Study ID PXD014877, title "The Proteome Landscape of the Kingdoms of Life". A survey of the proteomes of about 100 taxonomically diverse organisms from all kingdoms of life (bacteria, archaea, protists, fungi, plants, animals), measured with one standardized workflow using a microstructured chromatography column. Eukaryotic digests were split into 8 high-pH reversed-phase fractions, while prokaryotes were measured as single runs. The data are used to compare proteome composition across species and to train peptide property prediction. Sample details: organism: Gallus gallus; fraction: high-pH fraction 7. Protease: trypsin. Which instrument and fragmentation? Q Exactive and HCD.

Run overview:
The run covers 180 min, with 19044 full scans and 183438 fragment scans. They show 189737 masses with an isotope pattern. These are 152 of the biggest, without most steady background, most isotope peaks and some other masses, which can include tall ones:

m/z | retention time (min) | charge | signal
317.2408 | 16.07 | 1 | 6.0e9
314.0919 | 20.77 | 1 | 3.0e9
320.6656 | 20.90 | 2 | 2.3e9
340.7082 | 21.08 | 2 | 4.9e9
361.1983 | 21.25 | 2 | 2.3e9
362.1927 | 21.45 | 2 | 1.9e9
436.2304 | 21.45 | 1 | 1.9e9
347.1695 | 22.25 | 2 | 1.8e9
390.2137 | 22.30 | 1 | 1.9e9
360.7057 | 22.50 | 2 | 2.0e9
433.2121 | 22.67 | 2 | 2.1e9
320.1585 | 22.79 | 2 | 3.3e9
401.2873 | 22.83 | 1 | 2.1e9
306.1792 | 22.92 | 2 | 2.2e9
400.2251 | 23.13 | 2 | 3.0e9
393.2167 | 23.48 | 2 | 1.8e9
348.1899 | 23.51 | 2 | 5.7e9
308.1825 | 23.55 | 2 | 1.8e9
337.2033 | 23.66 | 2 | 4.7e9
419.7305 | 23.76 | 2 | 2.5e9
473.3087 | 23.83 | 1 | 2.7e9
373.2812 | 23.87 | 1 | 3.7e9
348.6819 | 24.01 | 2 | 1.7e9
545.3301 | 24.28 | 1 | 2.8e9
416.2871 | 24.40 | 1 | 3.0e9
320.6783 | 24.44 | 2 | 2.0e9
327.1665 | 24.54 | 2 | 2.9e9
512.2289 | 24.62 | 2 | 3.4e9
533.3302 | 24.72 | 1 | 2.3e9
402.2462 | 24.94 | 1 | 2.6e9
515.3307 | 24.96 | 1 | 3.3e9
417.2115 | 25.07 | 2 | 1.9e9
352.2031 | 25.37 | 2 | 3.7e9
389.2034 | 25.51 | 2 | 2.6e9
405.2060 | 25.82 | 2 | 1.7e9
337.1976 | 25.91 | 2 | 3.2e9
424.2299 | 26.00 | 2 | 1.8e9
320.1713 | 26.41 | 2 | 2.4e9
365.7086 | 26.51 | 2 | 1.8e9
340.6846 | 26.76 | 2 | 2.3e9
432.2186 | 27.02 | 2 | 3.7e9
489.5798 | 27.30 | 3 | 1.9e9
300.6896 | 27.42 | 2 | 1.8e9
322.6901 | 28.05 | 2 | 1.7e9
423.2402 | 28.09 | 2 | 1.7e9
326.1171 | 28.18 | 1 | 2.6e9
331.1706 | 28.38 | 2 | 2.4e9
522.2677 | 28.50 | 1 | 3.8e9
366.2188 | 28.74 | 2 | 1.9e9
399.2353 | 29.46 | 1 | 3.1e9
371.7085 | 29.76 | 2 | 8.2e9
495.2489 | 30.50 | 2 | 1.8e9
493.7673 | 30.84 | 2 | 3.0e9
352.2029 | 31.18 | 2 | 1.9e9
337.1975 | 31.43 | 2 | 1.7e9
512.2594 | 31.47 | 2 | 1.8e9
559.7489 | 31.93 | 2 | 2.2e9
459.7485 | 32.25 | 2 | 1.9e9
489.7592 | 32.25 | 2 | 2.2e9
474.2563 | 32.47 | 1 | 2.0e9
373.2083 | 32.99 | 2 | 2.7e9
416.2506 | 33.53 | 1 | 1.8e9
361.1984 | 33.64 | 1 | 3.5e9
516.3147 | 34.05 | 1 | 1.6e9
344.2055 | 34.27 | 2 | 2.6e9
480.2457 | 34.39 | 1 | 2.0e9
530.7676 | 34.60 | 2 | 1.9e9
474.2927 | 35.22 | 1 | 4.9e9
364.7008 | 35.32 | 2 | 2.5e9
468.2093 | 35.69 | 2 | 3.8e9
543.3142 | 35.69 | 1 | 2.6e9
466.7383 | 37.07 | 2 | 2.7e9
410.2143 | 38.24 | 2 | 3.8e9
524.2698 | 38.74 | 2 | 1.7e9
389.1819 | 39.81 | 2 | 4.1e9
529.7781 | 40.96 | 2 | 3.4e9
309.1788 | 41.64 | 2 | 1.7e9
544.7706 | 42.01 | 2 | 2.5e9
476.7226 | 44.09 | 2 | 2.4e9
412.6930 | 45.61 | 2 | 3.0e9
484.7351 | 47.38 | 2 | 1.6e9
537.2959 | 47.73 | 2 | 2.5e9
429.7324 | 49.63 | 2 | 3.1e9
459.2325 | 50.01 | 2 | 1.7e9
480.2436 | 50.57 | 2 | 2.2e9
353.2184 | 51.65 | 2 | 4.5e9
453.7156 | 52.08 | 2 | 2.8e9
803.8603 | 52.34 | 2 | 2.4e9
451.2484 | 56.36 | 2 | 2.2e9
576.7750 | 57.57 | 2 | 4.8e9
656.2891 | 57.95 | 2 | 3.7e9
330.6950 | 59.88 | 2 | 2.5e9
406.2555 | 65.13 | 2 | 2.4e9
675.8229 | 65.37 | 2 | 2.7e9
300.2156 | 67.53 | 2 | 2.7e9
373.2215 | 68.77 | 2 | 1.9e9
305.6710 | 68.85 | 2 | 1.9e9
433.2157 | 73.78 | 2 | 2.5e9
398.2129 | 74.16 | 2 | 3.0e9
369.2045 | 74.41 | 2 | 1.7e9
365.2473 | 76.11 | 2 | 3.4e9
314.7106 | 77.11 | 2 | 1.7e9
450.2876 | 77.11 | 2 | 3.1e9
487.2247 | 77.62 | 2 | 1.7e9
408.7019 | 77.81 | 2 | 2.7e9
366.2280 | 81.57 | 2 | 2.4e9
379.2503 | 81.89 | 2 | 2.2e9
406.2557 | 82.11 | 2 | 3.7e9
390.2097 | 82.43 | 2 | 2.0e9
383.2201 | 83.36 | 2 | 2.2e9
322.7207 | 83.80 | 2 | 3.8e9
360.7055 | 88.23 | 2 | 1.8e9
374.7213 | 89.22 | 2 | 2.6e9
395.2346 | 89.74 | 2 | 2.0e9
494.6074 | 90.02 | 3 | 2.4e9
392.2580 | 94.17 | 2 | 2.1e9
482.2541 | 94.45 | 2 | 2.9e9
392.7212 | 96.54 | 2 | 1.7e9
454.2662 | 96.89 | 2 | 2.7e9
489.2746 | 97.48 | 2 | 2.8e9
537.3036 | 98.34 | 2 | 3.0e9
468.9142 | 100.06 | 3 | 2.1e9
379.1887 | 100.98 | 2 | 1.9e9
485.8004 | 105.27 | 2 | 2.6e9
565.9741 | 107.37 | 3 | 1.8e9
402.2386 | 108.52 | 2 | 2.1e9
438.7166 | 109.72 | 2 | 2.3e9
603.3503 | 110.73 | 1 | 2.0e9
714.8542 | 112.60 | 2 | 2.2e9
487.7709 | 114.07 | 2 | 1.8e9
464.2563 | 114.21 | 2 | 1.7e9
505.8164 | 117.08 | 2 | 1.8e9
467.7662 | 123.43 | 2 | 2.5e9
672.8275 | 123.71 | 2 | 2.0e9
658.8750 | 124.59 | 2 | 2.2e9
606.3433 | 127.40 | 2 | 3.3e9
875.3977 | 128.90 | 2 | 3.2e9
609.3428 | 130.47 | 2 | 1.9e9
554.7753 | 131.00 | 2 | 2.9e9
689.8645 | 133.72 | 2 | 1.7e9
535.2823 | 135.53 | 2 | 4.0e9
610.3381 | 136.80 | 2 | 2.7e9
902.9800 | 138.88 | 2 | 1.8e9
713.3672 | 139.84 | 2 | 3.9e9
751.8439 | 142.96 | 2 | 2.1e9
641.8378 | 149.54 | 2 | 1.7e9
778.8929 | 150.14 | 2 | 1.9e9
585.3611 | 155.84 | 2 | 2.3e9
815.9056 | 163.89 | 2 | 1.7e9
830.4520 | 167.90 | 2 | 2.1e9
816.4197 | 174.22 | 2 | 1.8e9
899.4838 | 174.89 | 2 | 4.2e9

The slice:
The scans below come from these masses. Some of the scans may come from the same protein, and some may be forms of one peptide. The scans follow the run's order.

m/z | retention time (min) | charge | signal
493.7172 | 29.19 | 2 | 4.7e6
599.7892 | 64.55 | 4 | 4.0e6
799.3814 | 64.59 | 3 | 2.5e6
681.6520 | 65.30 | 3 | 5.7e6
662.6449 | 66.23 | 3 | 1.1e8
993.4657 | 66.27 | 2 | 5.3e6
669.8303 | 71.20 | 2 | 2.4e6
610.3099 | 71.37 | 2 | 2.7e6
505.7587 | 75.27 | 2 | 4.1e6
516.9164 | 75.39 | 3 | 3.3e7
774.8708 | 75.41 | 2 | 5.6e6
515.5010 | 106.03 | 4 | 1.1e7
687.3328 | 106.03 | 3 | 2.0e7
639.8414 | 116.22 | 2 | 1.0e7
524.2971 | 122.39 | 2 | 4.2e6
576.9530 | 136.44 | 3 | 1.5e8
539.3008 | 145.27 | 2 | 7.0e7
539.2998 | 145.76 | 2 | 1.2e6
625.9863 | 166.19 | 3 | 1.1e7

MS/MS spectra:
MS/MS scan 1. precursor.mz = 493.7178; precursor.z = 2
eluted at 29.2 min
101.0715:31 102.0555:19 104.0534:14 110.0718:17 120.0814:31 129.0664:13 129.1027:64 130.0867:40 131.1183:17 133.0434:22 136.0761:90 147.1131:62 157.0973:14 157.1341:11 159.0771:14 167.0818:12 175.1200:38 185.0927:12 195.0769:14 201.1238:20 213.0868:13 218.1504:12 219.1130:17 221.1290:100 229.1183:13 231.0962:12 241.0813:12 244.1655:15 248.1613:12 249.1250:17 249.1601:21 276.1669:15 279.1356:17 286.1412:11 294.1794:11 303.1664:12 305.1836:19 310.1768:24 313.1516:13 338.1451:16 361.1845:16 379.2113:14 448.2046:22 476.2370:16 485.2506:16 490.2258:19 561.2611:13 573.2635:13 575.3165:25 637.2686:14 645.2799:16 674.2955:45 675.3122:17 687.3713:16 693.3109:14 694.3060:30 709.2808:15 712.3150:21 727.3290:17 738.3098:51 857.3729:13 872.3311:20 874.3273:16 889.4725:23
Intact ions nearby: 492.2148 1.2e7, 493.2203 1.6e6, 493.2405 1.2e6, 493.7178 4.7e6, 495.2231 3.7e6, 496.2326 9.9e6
Top candidate: TFTM(ox)EGER
Assignment confidence: likely
From: Kinesin family member 11 (KIF11, A0A8V0ZCA0), if the peptide is right
Explained peaks: 221.1290 is a2, 738.3098 is y6, 175.1200 is y1, 120.0814 is imm(F), 102.0555 is imm(E), 490.2258 is y4, 249.1250 is b2, 361.1845 is y3, 637.2686 is y5, 104.0534 is imm(M), 573.2635 is y5-64

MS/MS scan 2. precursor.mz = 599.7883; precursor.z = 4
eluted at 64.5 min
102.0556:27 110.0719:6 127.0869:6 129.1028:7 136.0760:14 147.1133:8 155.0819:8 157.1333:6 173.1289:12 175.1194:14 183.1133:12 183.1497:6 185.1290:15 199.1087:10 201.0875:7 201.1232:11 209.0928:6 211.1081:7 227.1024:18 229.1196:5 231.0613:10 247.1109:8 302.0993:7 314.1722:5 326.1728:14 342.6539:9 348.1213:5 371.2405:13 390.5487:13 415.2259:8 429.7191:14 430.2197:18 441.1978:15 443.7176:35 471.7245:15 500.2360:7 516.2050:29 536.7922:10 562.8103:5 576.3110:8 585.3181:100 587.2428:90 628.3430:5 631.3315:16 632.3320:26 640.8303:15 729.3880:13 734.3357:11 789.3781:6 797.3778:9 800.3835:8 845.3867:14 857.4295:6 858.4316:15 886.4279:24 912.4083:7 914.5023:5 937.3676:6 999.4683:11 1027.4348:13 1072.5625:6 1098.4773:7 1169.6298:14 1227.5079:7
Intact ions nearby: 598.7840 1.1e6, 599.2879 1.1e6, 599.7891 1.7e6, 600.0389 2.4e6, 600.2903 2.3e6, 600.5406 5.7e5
Top candidate: RDEDAPLDDAEPGTK(cam)TQEPVR
Assignment confidence: probable
From: Vasodilator stimulated phosphoprotein (VASP, A0A8V0Y1D6)
Explained peaks: 585.3181 is y10(2+), 587.2428 is b5, 516.2050 is b4, 102.0556 is imm(E), 227.1024 is int(EP), 441.1978 is int(PLDD), 640.8303 is y11-18(2+), 1169.6298 is y10, 326.1728 is int(PLD), 175.1194 is y1, 390.5487 is y10(3+), 1027.4348 is b9, 371.2405 is y3, 729.3880 is y6, 201.1232 is int(LD-28), 199.1087 is int(EP-28), 536.7922 is y9(2+), 231.0613 is int(DD), 342.6539 is b6(2+), 797.3778 is b7, 576.3110 is y10-18(2+), 800.3835 is y14(2+), 155.0819 is int(PG), 1227.5079 is b11, 302.0993 is int(DDA), 201.0875 is int(AE), 912.4083 is b8, 1098.4773 is b10, 127.0869 is int(PG-28), 209.0928 is int(EP-18), 229.1196 is int(LD), 914.5023 is y7, 628.3430 is y5

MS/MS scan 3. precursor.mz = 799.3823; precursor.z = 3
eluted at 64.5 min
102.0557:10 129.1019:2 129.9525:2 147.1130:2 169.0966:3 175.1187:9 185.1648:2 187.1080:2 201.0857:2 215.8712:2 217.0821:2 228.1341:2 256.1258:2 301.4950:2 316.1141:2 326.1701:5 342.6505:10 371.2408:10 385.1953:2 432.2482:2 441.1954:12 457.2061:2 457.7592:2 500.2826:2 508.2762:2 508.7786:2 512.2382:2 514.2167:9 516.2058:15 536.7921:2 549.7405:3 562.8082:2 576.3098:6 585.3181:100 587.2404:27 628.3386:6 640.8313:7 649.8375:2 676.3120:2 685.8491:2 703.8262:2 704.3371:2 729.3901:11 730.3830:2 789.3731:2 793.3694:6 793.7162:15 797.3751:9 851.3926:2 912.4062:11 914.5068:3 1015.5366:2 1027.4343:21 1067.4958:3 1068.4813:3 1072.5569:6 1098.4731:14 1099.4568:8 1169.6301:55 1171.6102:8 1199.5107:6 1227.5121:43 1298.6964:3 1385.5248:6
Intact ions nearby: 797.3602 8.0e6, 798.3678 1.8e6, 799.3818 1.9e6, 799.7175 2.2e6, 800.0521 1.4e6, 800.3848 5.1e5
The same neutral mass as scan 2, in a different charge state and at about the same time. Shared peaks include scan 2's y1, y3, y5, y6, y7, y9(2+), y10 and y10(2+).
Top candidate: RDEDAPLDDAEPGTK(cam)TQEPVR
Assignment confidence: probable
From: Vasodilator stimulated phosphoprotein (VASP, A0A8V0Y1D6)
Explained peaks: 585.3181 is y10(2+), 1169.6301 is y10, 1227.5121 is b11, 587.2404 is b5, 1027.4343 is b9, 516.2058 is b4, 793.7162 is prec-17(3+), 1098.4731 is b10, 441.1954 is int(PLDD), 729.3901 is y6, 912.4062 is b8, 371.2408 is y3, 102.0557 is imm(E), 342.6505 is b6(2+), 175.1187 is y1, 797.3751 is b7, 514.2167 is b9(2+), 640.8313 is y11-18(2+), 576.3098 is y10-18(2+), 793.3694 is prec-18(3+), 1199.5107 is a11, 628.3386 is y5, 326.1701 is int(PLD), 914.5068 is y7, 549.7405 is b10(2+), 169.0966 is int(AP), 508.7786 is y8(2+) iso1, 201.0857 is int(AE), 457.7592 is y7(2+), 508.2762 is y8(2+), 649.8375 is y11(2+), 536.7921 is y9(2+), 500.2826 is y4, 316.1141 is int(EDA), 512.2382 is int(PLDDA)

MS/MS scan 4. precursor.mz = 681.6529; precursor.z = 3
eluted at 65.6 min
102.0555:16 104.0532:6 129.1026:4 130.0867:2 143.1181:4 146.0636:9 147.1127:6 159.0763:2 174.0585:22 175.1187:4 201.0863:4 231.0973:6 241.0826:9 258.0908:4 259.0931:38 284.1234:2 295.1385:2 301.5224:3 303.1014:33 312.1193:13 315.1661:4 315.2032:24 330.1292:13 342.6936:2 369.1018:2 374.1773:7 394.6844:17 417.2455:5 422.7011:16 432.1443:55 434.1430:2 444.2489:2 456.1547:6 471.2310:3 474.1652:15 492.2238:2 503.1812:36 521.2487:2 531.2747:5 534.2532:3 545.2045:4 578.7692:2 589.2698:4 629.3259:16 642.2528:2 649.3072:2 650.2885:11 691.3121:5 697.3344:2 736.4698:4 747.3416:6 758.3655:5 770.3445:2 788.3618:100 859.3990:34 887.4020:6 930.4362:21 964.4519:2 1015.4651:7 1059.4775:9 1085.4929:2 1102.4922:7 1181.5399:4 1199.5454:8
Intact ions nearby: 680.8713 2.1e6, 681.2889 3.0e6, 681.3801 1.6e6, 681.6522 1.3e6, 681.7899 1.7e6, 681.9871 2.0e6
Top candidate: SAPH(cam)AEPPPSGAEEPDLER
Assignment confidence: likely
From: Vasodilator stimulated phosphoprotein (VASP, A0A8V0Y1D6), if the peptide is right
Explained peaks: 788.3618 is y15-18(2+), 102.0555 is imm(E), 629.3259 is y5, 422.7011 is b8(2+), 330.1292 is int(AEE), 312.1193 is int(AEE-18), 650.2885 is b6, 1199.5454 is y11, 1102.4922 is y10, 1015.4651 is y9, 374.1773 is b7(2+), 887.4020 is y7, 747.3416 is b7, 758.3655 is y6, 417.2455 is y3, 589.2698 is int(PH(cam)AEP), 175.1187 is y1, 1181.5399 is y11-18, 315.1661 is y5(2+), 471.2310 is b9(2+), 534.2532 is b11-18(2+), 697.3344 is y13(2+), 578.7692 is b12(2+), 159.0763 is b2, 1085.4929 is b11, 521.2487 is b5

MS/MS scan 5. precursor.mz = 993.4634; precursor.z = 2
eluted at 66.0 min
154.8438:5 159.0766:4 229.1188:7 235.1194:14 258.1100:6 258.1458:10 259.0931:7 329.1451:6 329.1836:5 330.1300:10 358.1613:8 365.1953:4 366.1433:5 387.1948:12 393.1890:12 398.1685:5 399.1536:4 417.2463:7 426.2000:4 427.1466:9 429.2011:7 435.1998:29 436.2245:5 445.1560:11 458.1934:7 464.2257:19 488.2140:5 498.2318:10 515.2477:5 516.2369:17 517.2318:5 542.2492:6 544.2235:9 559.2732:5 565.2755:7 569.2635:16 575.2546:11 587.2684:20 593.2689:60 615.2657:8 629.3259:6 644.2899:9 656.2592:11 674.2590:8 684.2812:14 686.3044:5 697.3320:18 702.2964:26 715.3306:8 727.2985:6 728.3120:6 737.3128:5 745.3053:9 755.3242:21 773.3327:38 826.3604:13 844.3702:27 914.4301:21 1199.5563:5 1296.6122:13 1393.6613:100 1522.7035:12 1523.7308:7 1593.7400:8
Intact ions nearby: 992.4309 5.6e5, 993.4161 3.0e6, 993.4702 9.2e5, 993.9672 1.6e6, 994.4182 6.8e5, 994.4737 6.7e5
Top candidate: SAPHAEPPPSGAEEPDLER
Assignment confidence: probable
From: Vasodilator stimulated phosphoprotein (VASP, A0A8V0Y1D6)
Explained peaks: 1393.6613 is y13, 593.2689 is b6, 435.1998 is int(PHAE), 914.4301 is y17(2+), 464.2257 is b5, 697.3320 is y13(2+), 1296.6122 is y12, 1522.7035 is y14, 393.1890 is b4, 575.2546 is b6-18, 330.1300 is int(AEE), 1593.7400 is y15, 358.1613 is int(DLE), 417.2463 is y3, 565.2755 is a6, 258.1100 is int(GAE), 629.3259 is y5, 1199.5563 is y11, 515.2477 is y4-17, 159.0766 is b2, 365.1953 is a4

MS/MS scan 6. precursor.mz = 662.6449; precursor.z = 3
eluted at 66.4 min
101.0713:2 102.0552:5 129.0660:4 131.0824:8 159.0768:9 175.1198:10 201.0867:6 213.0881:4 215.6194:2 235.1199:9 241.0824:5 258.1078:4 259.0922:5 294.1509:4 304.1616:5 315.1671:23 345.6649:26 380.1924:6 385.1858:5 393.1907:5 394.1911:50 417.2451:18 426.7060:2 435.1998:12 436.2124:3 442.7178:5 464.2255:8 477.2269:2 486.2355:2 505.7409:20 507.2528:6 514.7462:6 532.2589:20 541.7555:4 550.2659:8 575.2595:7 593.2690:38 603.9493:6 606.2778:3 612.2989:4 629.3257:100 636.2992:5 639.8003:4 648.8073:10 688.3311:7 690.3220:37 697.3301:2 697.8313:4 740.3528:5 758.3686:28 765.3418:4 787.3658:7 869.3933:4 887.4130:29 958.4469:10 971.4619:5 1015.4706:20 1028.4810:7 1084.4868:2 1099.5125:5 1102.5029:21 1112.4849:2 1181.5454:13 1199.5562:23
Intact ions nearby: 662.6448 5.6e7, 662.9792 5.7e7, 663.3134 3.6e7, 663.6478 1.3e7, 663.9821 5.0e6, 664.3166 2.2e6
Same neutral mass as scan 5, at another charge and at about the same time. The peaks in common include that scan's b2, b4, b5, b6, y3, y5, y11 and y13(2+).
Top candidate: SAPHAEPPPSGAEEPDLER
Assignment confidence: confident
From: Vasodilator stimulated phosphoprotein (VASP, A0A8V0Y1D6)
Explained peaks: 629.3257 is y5, 394.1911 is b8(2+), 593.2690 is b6, 690.3220 is b7, 887.4130 is y7, 758.3686 is y6, 345.6649 is b7(2+), 1199.5562 is y11, 315.1671 is y5(2+), 1102.5029 is y10, 1015.4706 is y9, 505.7409 is b11-18(2+), 417.2451 is y3, 1181.5454 is y11-18, 435.1998 is y7-18(2+), 648.8073 is y12(2+), 958.4469 is y8, 175.1198 is y1, 235.1199 is int(PH), 159.0768 is b2, 550.2659 is b12(2+), 464.2255 is b5, 131.0824 is a2, 575.2595 is b6-18, 1028.4810 is b11, 688.3311 is y13-18(2+), 514.7462 is b11(2+), 201.0867 is int(AE), 259.0922 is int(EE), 442.7178 is b9(2+), 393.1907 is b4, 102.0552 is imm(E), 1099.5125 is b12, 385.1858 is b8-18(2+), 971.4619 is b10, 304.1616 is y2, 740.3528 is y6-18, 241.0824 is int(EE-18), 869.3933 is y7-18, 639.8003 is y12-18(2+), 612.2989 is y5-17, 129.0660 is int(GA), 258.1078 is int(GAE), 213.0881 is int(PD), 101.0713 is int(GA-28), 1084.4868 is y10-18, 697.3301 is y13(2+), 486.2355 is b10(2+), 477.2269 is b10-18(2+)

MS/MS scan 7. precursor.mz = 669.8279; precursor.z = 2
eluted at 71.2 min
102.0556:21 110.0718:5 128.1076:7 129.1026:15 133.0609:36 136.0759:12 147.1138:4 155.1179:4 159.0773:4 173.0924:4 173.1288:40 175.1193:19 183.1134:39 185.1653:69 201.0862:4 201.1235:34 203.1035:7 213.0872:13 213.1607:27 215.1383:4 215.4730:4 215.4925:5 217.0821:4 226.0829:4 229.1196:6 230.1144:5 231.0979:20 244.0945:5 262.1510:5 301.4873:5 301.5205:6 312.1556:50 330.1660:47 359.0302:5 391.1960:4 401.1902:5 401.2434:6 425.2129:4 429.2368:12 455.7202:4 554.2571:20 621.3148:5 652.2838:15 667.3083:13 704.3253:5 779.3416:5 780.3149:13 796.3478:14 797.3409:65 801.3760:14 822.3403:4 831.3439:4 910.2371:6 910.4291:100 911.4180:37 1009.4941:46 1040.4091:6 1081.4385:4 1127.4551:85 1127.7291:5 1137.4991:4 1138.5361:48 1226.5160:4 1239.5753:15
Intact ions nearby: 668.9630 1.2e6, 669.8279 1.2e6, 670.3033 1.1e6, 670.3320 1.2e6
Top candidate: VTEVLQDEYSR
Assignment confidence: confident
From: Protein misato homolog 1 (MSTO1, A0A8V1ADR0)
Explained peaks: 910.4291 is y7, 185.1653 is int(VL-28), 797.3409 is y6, 312.1556 is b3-18, 1138.5361 is y9, 330.1660 is b3, 1009.4941 is y8, 173.1288 is a2, 183.1134 is b2-18, 201.1235 is b2, 213.1607 is int(VL), 102.0556 is imm(E), 554.2571 is y4, 231.0979 is int(TE), 175.1193 is y1, 1239.5753 is y10, 780.3149 is y6-17, 213.0872 is int(TE-18), 429.2368 is b4, 136.0759 is imm(Y), 203.1035 is int(TE-28), 229.1196 is int(EV), 262.1510 is y2, 244.0945 is int(QD), 425.2129 is y3, 455.7202 is y7(2+)

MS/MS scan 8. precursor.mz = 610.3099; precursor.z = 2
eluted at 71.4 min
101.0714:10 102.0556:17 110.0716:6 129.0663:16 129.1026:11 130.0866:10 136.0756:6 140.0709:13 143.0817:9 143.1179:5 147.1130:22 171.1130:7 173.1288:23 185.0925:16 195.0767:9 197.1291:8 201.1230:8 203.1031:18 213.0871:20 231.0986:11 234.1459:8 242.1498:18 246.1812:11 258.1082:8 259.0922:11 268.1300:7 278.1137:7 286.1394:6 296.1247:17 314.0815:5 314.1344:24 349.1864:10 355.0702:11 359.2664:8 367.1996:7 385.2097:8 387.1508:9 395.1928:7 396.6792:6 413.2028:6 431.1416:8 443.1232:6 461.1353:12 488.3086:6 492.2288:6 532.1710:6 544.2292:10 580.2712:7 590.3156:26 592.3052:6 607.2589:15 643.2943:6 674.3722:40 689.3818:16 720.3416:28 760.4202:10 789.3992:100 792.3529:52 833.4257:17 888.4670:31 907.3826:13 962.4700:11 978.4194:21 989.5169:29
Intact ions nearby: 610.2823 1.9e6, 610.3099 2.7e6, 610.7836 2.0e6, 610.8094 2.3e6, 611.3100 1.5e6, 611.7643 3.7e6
Top candidate: ETTVDGEELVK
Assignment confidence: probable
From: Kinesin family member 11 (KIF11, A0A8V0ZCA0)
Explained peaks: 789.3992 is y7, 674.3722 is y6, 888.4670 is y8, 989.5169 is y9, 314.1344 is b3-18, 147.1130 is y1, 213.0871 is b2-18, 203.1031 is a2, 102.0556 is a1, 129.1026 is y1-18, 231.0986 is b2, 246.1812 is y2, 130.0866 is y1-17, 359.2664 is y3, 431.1416 is int(DGEE), 413.2028 is b4-18, 488.3086 is y4

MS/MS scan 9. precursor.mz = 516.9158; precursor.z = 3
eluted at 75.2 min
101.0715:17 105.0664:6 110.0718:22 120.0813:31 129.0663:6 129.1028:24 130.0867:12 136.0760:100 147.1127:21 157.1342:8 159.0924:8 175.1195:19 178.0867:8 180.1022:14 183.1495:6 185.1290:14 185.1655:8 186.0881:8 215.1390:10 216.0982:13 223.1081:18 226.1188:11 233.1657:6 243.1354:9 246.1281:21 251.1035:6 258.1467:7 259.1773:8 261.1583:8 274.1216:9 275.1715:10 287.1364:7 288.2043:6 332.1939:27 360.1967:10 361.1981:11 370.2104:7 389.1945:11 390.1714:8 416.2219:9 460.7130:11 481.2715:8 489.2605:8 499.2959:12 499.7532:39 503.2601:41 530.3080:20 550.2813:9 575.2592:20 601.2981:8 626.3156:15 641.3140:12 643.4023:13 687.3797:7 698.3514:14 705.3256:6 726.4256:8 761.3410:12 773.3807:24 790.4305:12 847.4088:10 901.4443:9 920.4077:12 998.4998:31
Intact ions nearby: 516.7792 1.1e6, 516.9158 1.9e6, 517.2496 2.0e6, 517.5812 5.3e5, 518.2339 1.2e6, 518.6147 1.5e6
Top candidate: YSQATPQFHQWR
Assignment confidence: confident
From: Vasodilator stimulated phosphoprotein (VASP, A0A8V0Y1D6)
Explained peaks: 136.0760 is imm(Y), 499.7532 is y7(2+), 120.0813 is imm(F), 998.4998 is y7, 773.3807 is y5, 110.0718 is imm(H), 175.1195 is y1, 223.1081 is a2, 101.0715 is imm(Q), 626.3156 is y4, 641.3140 is y10-17(2+), 361.1981 is y2, 550.2813 is y8(2+), 901.4443 is y6, 489.2605 is y3, 159.0924 is imm(W), 287.1364 is int(SQA), 251.1035 is b2

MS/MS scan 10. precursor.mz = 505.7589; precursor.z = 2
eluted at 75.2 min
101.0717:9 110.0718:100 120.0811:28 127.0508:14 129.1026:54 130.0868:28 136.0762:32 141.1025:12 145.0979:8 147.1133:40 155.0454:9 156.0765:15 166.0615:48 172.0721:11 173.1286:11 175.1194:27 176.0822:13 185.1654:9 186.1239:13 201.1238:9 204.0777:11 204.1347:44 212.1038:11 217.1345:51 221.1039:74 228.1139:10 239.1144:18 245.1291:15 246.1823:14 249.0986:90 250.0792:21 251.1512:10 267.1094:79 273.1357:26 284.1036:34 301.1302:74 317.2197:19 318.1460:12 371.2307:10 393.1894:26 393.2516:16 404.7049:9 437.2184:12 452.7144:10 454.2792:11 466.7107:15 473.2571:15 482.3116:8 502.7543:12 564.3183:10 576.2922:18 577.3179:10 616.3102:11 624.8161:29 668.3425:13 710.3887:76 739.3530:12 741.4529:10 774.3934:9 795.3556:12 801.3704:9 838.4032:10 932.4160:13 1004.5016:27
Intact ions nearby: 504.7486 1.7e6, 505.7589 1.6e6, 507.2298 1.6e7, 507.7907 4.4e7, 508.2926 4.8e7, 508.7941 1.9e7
Top candidate: YHPGYFVK
Assignment confidence: possible
From: Large ribosomal subunit protein uL15 (Rpl27al7, D4AAY6, Rattus norvegicus), if the peptide is right
Explained peaks: 110.0718 is imm(H), 710.3887 is y6, 301.1302 is b2, 129.1026 is y1-18, 147.1133 is y1, 136.0762 is imm(Y), 130.0868 is y1-17, 120.0811 is imm(F), 273.1357 is a2, 393.2516 is y3, 246.1823 is y2, 318.1460 is int(PGY)

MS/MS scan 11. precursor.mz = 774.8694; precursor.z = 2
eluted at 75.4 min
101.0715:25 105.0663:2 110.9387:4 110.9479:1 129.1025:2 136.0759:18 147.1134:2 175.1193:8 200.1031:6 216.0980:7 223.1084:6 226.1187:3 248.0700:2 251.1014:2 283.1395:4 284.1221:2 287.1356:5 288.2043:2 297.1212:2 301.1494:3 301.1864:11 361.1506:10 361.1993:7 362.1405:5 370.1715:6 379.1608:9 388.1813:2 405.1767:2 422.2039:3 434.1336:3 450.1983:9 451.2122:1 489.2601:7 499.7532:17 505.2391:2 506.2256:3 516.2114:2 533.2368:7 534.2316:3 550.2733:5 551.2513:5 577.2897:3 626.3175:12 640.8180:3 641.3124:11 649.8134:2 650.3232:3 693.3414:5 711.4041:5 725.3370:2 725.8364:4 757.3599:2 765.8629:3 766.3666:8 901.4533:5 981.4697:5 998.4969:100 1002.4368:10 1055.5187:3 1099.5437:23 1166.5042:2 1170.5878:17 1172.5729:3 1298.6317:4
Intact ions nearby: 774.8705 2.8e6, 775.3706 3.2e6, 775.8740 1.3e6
The same neutral mass as scan 9, in a different charge state and at about the same time. Recurring here: scan 9's y1, y2, y3, y4, y6, y7, y7(2+) and y8(2+).
Top candidate: YSQATPQFHQWR
Assignment confidence: confident
From: Vasodilator stimulated phosphoprotein (VASP, A0A8V0Y1D6)
Explained peaks: 998.4969 is y7, 101.0715 is imm(Q), 1099.5437 is y8, 136.0759 is imm(Y), 499.7532 is y7(2+), 1170.5878 is y9, 626.3175 is y4, 641.3124 is y10-17(2+), 361.1506 is b3-18, 450.1983 is b4, 379.1608 is b3, 766.3666 is prec-17(2+), 175.1193 is y1, 489.2601 is y3, 533.2368 is b5-18, 361.1993 is y2, 216.0980 is int(SQ), 223.1084 is a2, 200.1031 is int(QA), 287.1356 is int(SQA), 693.3414 is y11(2+), 901.4533 is y6, 550.2733 is y8(2+), 362.1405 is b3-17, 981.4697 is y7-17, 551.2513 is b5, 283.1395 is int(QAT-18), 1298.6317 is y10, 765.8629 is prec-18(2+), 422.2039 is a4, 226.1187 is int(PQ), 640.8180 is y10-18(2+), 577.2897 is y9-17(2+), 301.1494 is int(QAT), 251.1014 is b2, 649.8134 is y10(2+), 388.1813 is int(SQAT)

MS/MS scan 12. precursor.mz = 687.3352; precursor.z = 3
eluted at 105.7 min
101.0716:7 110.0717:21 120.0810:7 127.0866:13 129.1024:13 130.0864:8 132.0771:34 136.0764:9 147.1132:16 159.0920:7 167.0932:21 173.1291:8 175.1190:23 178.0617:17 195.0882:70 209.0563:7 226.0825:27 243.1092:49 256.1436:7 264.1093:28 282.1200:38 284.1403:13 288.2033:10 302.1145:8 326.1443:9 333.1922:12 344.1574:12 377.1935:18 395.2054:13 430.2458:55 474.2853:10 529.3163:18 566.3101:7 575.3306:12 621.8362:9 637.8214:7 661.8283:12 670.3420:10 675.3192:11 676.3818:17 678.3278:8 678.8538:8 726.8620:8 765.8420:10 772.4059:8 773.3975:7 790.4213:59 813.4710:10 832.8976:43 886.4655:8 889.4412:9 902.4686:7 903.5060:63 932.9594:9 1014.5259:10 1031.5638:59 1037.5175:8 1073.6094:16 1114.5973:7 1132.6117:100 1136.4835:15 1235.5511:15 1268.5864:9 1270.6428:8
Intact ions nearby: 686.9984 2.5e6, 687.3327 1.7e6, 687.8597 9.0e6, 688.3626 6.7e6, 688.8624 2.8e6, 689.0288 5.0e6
Top candidate: GHSLPDALC(cam)AHQQDVPWK isolated at M+1
Assignment confidence: confident
From: Protein misato homolog 1 (MSTO1, A0A8V1ADR0)
Explained peaks: 195.0882 is b2, 430.2458 is y3, 832.8976 is y14(2+), 282.1200 is b3, 264.1093 is b3-18, 167.0932 is a2, 110.0717 is imm(H), 529.3163 is y4, 377.1935 is b4-18, 147.1132 is y1, 395.2054 is b4, 129.1024 is y1-18, 333.1922 is y2, 765.8420 is b14(2+), 932.9594 is y16(2+), 1268.5864 is y10, 889.4412 is y15(2+), 772.4059 is y6, 130.0864 is y1-17, 1037.5175 is y8, 726.8620 is y12(2+), 678.3278 is b7, 773.3975 is b8-18, 159.0920 is imm(W), 101.0716 is imm(Q)

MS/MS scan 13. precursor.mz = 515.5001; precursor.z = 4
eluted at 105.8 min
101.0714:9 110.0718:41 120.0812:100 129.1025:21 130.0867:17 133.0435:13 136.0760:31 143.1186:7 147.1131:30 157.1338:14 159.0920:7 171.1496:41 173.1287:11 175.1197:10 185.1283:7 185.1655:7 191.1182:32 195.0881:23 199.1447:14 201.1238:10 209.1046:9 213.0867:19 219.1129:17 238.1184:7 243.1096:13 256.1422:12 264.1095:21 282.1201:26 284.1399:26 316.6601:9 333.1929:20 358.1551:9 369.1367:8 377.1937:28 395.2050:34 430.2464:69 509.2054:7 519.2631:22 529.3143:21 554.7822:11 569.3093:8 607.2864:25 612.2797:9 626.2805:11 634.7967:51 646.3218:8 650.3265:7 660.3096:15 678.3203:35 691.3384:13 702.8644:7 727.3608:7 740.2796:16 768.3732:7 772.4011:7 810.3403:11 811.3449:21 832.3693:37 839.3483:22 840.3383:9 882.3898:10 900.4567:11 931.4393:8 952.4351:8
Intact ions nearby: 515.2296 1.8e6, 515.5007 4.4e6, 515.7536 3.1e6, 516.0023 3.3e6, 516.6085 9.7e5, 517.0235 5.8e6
Top candidate: GHSLPDALC(cam)AHQQDVPWK
Assignment confidence: confident
From: Protein misato homolog 1 (MSTO1, A0A8V1ADR0)
Explained peaks: 430.2464 is y3, 634.7967 is y10(2+), 110.0718 is imm(H), 678.3203 is b7, 395.2050 is b4, 147.1131 is y1, 377.1937 is b4-18, 284.1399 is int(PW), 282.1201 is b3, 607.2864 is b6, 195.0881 is b2, 519.2631 is y8(2+), 529.3143 is y4, 129.1025 is y1-18, 264.1095 is b3-18, 333.1929 is y2, 213.0867 is int(PD), 130.0867 is y1-17, 660.3096 is b7-18, 157.1338 is int(AL-28), 691.3384 is y11(2+), 133.0435 is imm(C(cam)), 173.1287 is int(SL-28), 554.7822 is y9(2+), 900.4567 is y7, 626.2805 is y10-17(2+), 201.1238 is int(SL), 101.0714 is imm(Q), 209.1046 is int(AH), 369.1367 is int(C(cam)AH), 185.1283 is int(AL), 650.3265 is a7, 772.4011 is y6, 159.0920 is imm(W)

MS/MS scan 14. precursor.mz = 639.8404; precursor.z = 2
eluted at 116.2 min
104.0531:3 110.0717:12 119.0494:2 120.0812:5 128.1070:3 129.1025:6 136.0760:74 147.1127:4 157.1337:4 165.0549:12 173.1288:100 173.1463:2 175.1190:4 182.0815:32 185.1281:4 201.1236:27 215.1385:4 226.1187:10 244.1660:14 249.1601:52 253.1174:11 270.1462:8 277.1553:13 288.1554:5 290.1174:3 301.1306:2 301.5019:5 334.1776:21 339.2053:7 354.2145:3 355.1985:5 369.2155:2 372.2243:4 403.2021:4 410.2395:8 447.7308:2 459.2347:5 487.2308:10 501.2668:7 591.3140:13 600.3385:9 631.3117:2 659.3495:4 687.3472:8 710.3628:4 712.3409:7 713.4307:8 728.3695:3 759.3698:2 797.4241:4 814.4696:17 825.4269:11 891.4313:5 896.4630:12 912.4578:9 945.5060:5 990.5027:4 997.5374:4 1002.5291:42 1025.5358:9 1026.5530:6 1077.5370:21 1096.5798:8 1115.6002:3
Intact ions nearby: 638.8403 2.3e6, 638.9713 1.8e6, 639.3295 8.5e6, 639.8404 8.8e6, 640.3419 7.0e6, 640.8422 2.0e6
Top candidate: YLGMTLVEQPK
Assignment confidence: confident
From: Low density lipoprotein receptor adapter protein 1 (LDLRAP1, Q5SW96, Homo sapiens)
Explained peaks: 136.0760 is imm(Y), 249.1601 is a2, 1002.5291 is y9, 334.1776 is b3, 814.4696 is y7, 244.1660 is y2, 277.1553 is b2, 600.3385 is y5, 501.2668 is y4, 129.1025 is y1-18, 355.1985 is y3-17, 945.5060 is y8, 147.1127 is y1, 403.2021 is int(LGMT), 372.2243 is y3, 104.0531 is imm(M), 1115.6002 is y10, 354.2145 is y3-18, 290.1174 is int(GMT)

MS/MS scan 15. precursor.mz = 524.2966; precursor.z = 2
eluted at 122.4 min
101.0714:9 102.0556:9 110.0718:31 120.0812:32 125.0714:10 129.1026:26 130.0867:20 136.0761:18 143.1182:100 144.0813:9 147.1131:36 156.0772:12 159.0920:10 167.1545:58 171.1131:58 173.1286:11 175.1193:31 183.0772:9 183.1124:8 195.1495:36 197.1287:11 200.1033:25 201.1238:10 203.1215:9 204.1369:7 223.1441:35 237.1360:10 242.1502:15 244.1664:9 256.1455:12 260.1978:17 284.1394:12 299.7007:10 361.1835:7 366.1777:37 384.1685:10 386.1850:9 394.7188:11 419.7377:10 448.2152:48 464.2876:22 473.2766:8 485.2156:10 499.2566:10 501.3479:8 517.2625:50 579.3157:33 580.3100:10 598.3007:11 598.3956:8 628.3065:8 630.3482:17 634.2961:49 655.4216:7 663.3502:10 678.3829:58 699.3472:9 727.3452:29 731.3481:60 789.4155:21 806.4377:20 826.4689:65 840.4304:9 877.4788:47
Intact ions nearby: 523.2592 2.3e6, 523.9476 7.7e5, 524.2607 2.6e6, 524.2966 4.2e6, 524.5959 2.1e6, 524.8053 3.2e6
Top candidate: GLAQVN(deam)GFLK
Assignment confidence: confident
From: Kinesin family member 11 (KIF11, A0A8V0ZCA0)
Explained peaks: 143.1182 is a2, 171.1131 is b2, 678.3829 is y6, 877.4788 is y8, 147.1131 is y1, 579.3157 is y5, 120.0812 is imm(F), 129.1026 is y1-18, 464.2876 is y4, 789.4155 is y7-17, 130.0867 is y1-17, 806.4377 is y7, 260.1978 is y2, 242.1502 is b3, 101.0714 is imm(Q)

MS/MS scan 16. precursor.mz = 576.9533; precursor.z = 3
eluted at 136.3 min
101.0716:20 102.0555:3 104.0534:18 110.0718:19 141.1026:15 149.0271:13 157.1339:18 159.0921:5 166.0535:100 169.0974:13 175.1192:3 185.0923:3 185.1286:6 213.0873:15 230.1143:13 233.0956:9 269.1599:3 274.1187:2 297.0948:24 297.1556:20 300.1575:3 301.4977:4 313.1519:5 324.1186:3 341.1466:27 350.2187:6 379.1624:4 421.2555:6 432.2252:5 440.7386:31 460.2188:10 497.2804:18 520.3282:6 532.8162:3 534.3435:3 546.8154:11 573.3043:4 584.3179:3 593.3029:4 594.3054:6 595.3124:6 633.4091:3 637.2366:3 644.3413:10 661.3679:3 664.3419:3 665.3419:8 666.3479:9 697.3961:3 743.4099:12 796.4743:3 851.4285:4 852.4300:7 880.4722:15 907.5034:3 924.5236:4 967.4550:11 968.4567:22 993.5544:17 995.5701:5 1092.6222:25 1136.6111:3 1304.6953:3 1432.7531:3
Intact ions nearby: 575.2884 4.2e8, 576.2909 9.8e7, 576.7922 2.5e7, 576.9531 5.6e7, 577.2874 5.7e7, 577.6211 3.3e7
Top candidate: none found

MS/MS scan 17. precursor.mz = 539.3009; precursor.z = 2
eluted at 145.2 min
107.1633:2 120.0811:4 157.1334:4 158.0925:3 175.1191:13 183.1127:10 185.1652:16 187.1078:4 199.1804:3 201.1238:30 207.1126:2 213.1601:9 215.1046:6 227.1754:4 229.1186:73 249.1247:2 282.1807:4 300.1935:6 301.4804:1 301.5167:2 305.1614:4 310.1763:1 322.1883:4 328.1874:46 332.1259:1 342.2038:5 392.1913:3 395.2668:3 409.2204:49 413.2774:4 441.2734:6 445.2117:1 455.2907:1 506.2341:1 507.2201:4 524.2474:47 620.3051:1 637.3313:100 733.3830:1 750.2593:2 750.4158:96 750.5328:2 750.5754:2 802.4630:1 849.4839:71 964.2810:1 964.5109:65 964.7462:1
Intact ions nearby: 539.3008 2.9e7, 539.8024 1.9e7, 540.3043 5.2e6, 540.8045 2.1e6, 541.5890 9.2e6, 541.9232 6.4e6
Top candidate: IDVLLDSFR
Assignment confidence: confident
From: Activating signal cointegrator 1 complex subunit 1 (ASCC1, A0A8V0ZL86)
Explained peaks: 637.3313 is y5, 750.4158 is y6, 229.1186 is b2, 849.4839 is y7, 964.5109 is y8, 409.2204 is y3, 524.2474 is y4, 328.1874 is b3, 201.1238 is a2, 185.1652 is int(VL-28), 175.1191 is y1, 213.1601 is int(VL), 441.2734 is b4, 215.1046 is int(DV), 300.1935 is a3, 342.2038 is int(LLD), 187.1078 is int(DV-28), 120.0811 is imm(F), 227.1754 is int(LL), 322.1883 is y2, 305.1614 is y2-17, 413.2774 is a4, 507.2201 is y4-17, 392.1913 is y3-17, 199.1804 is int(LL-28), 158.0925 is y1-17, 733.3830 is y6-17, 620.3051 is y5-17, 506.2341 is y4-18, 310.1763 is b3-18

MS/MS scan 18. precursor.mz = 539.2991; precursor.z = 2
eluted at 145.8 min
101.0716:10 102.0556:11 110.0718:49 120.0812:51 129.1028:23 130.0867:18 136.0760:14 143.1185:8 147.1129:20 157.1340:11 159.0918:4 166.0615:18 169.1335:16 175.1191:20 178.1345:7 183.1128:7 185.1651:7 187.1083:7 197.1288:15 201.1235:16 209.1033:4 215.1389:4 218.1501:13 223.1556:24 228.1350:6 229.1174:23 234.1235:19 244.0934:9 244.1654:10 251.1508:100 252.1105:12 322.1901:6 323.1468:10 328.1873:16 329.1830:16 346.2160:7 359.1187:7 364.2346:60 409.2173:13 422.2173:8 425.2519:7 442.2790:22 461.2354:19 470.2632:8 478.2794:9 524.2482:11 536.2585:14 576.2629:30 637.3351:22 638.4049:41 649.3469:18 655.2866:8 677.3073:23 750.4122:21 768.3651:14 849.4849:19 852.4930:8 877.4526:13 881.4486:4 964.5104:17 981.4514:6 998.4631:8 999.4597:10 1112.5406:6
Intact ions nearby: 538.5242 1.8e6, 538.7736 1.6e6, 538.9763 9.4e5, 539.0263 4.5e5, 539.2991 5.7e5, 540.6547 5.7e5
Same precursor as scan 17. Recurring here: scan 17's y1, y2, y3, y4, y5, y6, y7 and y8.
Top candidate: IDVLLDSFR
Assignment confidence: confident
From: Activating signal cointegrator 1 complex subunit 1 (ASCC1, A0A8V0ZL86)
Explained peaks: 120.0812 is imm(F), 229.1174 is b2, 637.3351 is y5, 750.4122 is y6, 175.1191 is y1, 849.4849 is y7, 964.5104 is y8, 201.1235 is a2, 328.1873 is b3, 409.2173 is y3, 524.2482 is y4, 425.2519 is y7(2+), 322.1901 is y2

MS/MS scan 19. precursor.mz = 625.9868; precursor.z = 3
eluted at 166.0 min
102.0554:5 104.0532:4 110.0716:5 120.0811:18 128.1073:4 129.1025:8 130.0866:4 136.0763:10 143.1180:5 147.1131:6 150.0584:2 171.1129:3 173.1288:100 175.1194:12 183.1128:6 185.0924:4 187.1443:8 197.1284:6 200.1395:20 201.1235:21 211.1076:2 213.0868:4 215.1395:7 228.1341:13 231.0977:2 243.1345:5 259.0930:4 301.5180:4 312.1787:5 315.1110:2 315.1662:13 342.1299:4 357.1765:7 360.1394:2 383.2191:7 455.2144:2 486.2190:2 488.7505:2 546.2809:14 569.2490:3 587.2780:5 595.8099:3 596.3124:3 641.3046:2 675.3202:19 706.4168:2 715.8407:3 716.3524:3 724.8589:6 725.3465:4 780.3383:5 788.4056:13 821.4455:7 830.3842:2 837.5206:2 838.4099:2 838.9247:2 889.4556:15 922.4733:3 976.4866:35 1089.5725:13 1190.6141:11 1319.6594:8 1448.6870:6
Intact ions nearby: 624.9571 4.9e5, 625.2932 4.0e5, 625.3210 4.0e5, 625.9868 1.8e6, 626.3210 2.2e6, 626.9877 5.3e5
Top candidate: SINLEETLSTLEYAHR
Assignment confidence: probable
From: Kinesin family member 11 (KIF11, A0A8V0ZCA0)
Explained peaks: 173.1288 is a2, 976.4866 is y8, 201.1235 is b2, 200.1395 is int(IN-28), 675.3202 is y5, 889.4556 is y7, 546.2809 is y4, 228.1341 is int(IN), 1089.5725 is y9, 315.1662 is b3, 788.4056 is y6, 175.1194 is y1, 1190.6141 is y10, 136.0763 is imm(Y), 1319.6594 is y11, 187.1443 is int(TL-28), 357.1765 is int(NLE), 215.1395 is int(TL), 383.2191 is y3, 724.8589 is y12(2+), 1448.6870 is y12, 183.1128 is b2-18, 197.1284 is int(TL-18), 243.1345 is int(LE), 110.0716 is imm(H), 312.1787 is y2, 102.0554 is imm(E), 259.0930 is int(EE), 342.1299 is int(EET-18), 213.0868 is int(ET-18), 715.8407 is y12-18(2+), 716.3524 is y12-17(2+), 596.3124 is y10(2+) iso1, 595.8099 is y10(2+), 838.4099 is y14(2+), 231.0977 is int(ET), 486.2190 is int(NLEE), 360.1394 is int(EET), 488.7505 is y8(2+)

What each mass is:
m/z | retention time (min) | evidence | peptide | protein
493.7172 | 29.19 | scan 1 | TFTM(ox)EGER (uncertain) | KIF11, if the peptide is right
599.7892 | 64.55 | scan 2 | RDEDAPLDDAEPGTK(cam)TQEPVR | VASP
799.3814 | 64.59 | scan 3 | RDEDAPLDDAEPGTK(cam)TQEPVR | VASP
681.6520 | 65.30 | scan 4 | SAPH(cam)AEPPPSGAEEPDLER (uncertain) | VASP, if the peptide is right
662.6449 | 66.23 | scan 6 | SAPHAEPPPSGAEEPDLER | VASP
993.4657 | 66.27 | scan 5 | SAPHAEPPPSGAEEPDLER | VASP
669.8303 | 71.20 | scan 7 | VTEVLQDEYSR | MSTO1
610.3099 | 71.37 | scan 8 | ETTVDGEELVK | KIF11
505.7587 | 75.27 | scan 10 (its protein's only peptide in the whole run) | YHPGYFVK (uncertain) | Rpl27al7, if the peptide is right (rests on one peptide)
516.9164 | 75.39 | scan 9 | YSQATPQFHQWR | VASP
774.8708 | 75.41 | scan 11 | YSQATPQFHQWR | VASP
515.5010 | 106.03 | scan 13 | GHSLPDALC(cam)AHQQDVPWK | MSTO1
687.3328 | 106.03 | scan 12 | GHSLPDALC(cam)AHQQDVPWK isolated at M+1 | MSTO1
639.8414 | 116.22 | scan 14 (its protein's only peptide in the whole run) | YLGMTLVEQPK | LDLRAP1 (rests on one peptide)
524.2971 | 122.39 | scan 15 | GLAQVN(deam)GFLK | KIF11
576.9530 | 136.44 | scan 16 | unknown | -
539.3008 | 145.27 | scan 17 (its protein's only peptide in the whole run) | IDVLLDSFR | ASCC1 (rests on one peptide)
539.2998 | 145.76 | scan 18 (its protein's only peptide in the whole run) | IDVLLDSFR | ASCC1 (rests on one peptide)
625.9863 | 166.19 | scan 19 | SINLEETLSTLEYAHR | KIF11

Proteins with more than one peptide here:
- Scans 2, 3, 5, 6, 9 and 11: 3 peptides of Vasodilator stimulated phosphoprotein (VASP, A0A8V0Y1D6). These scans cover residues 72-83, 221-241 and 256-274 of its 308 residues. Scan 4 may belong here too.
- Scans 7, 12 and 13: 2 peptides of Protein misato homolog 1 (MSTO1, A0A8V1ADR0). These scans cover residues 209-219 and 345-362 of its 543 residues.
- Scans 8, 15 and 19: 3 peptides of Kinesin family member 11 (KIF11, A0A8V0ZCA0). These scans cover residues 403-413, 496-511 and 1071-1080 of its 1221 residues. Scan 1 may belong here too.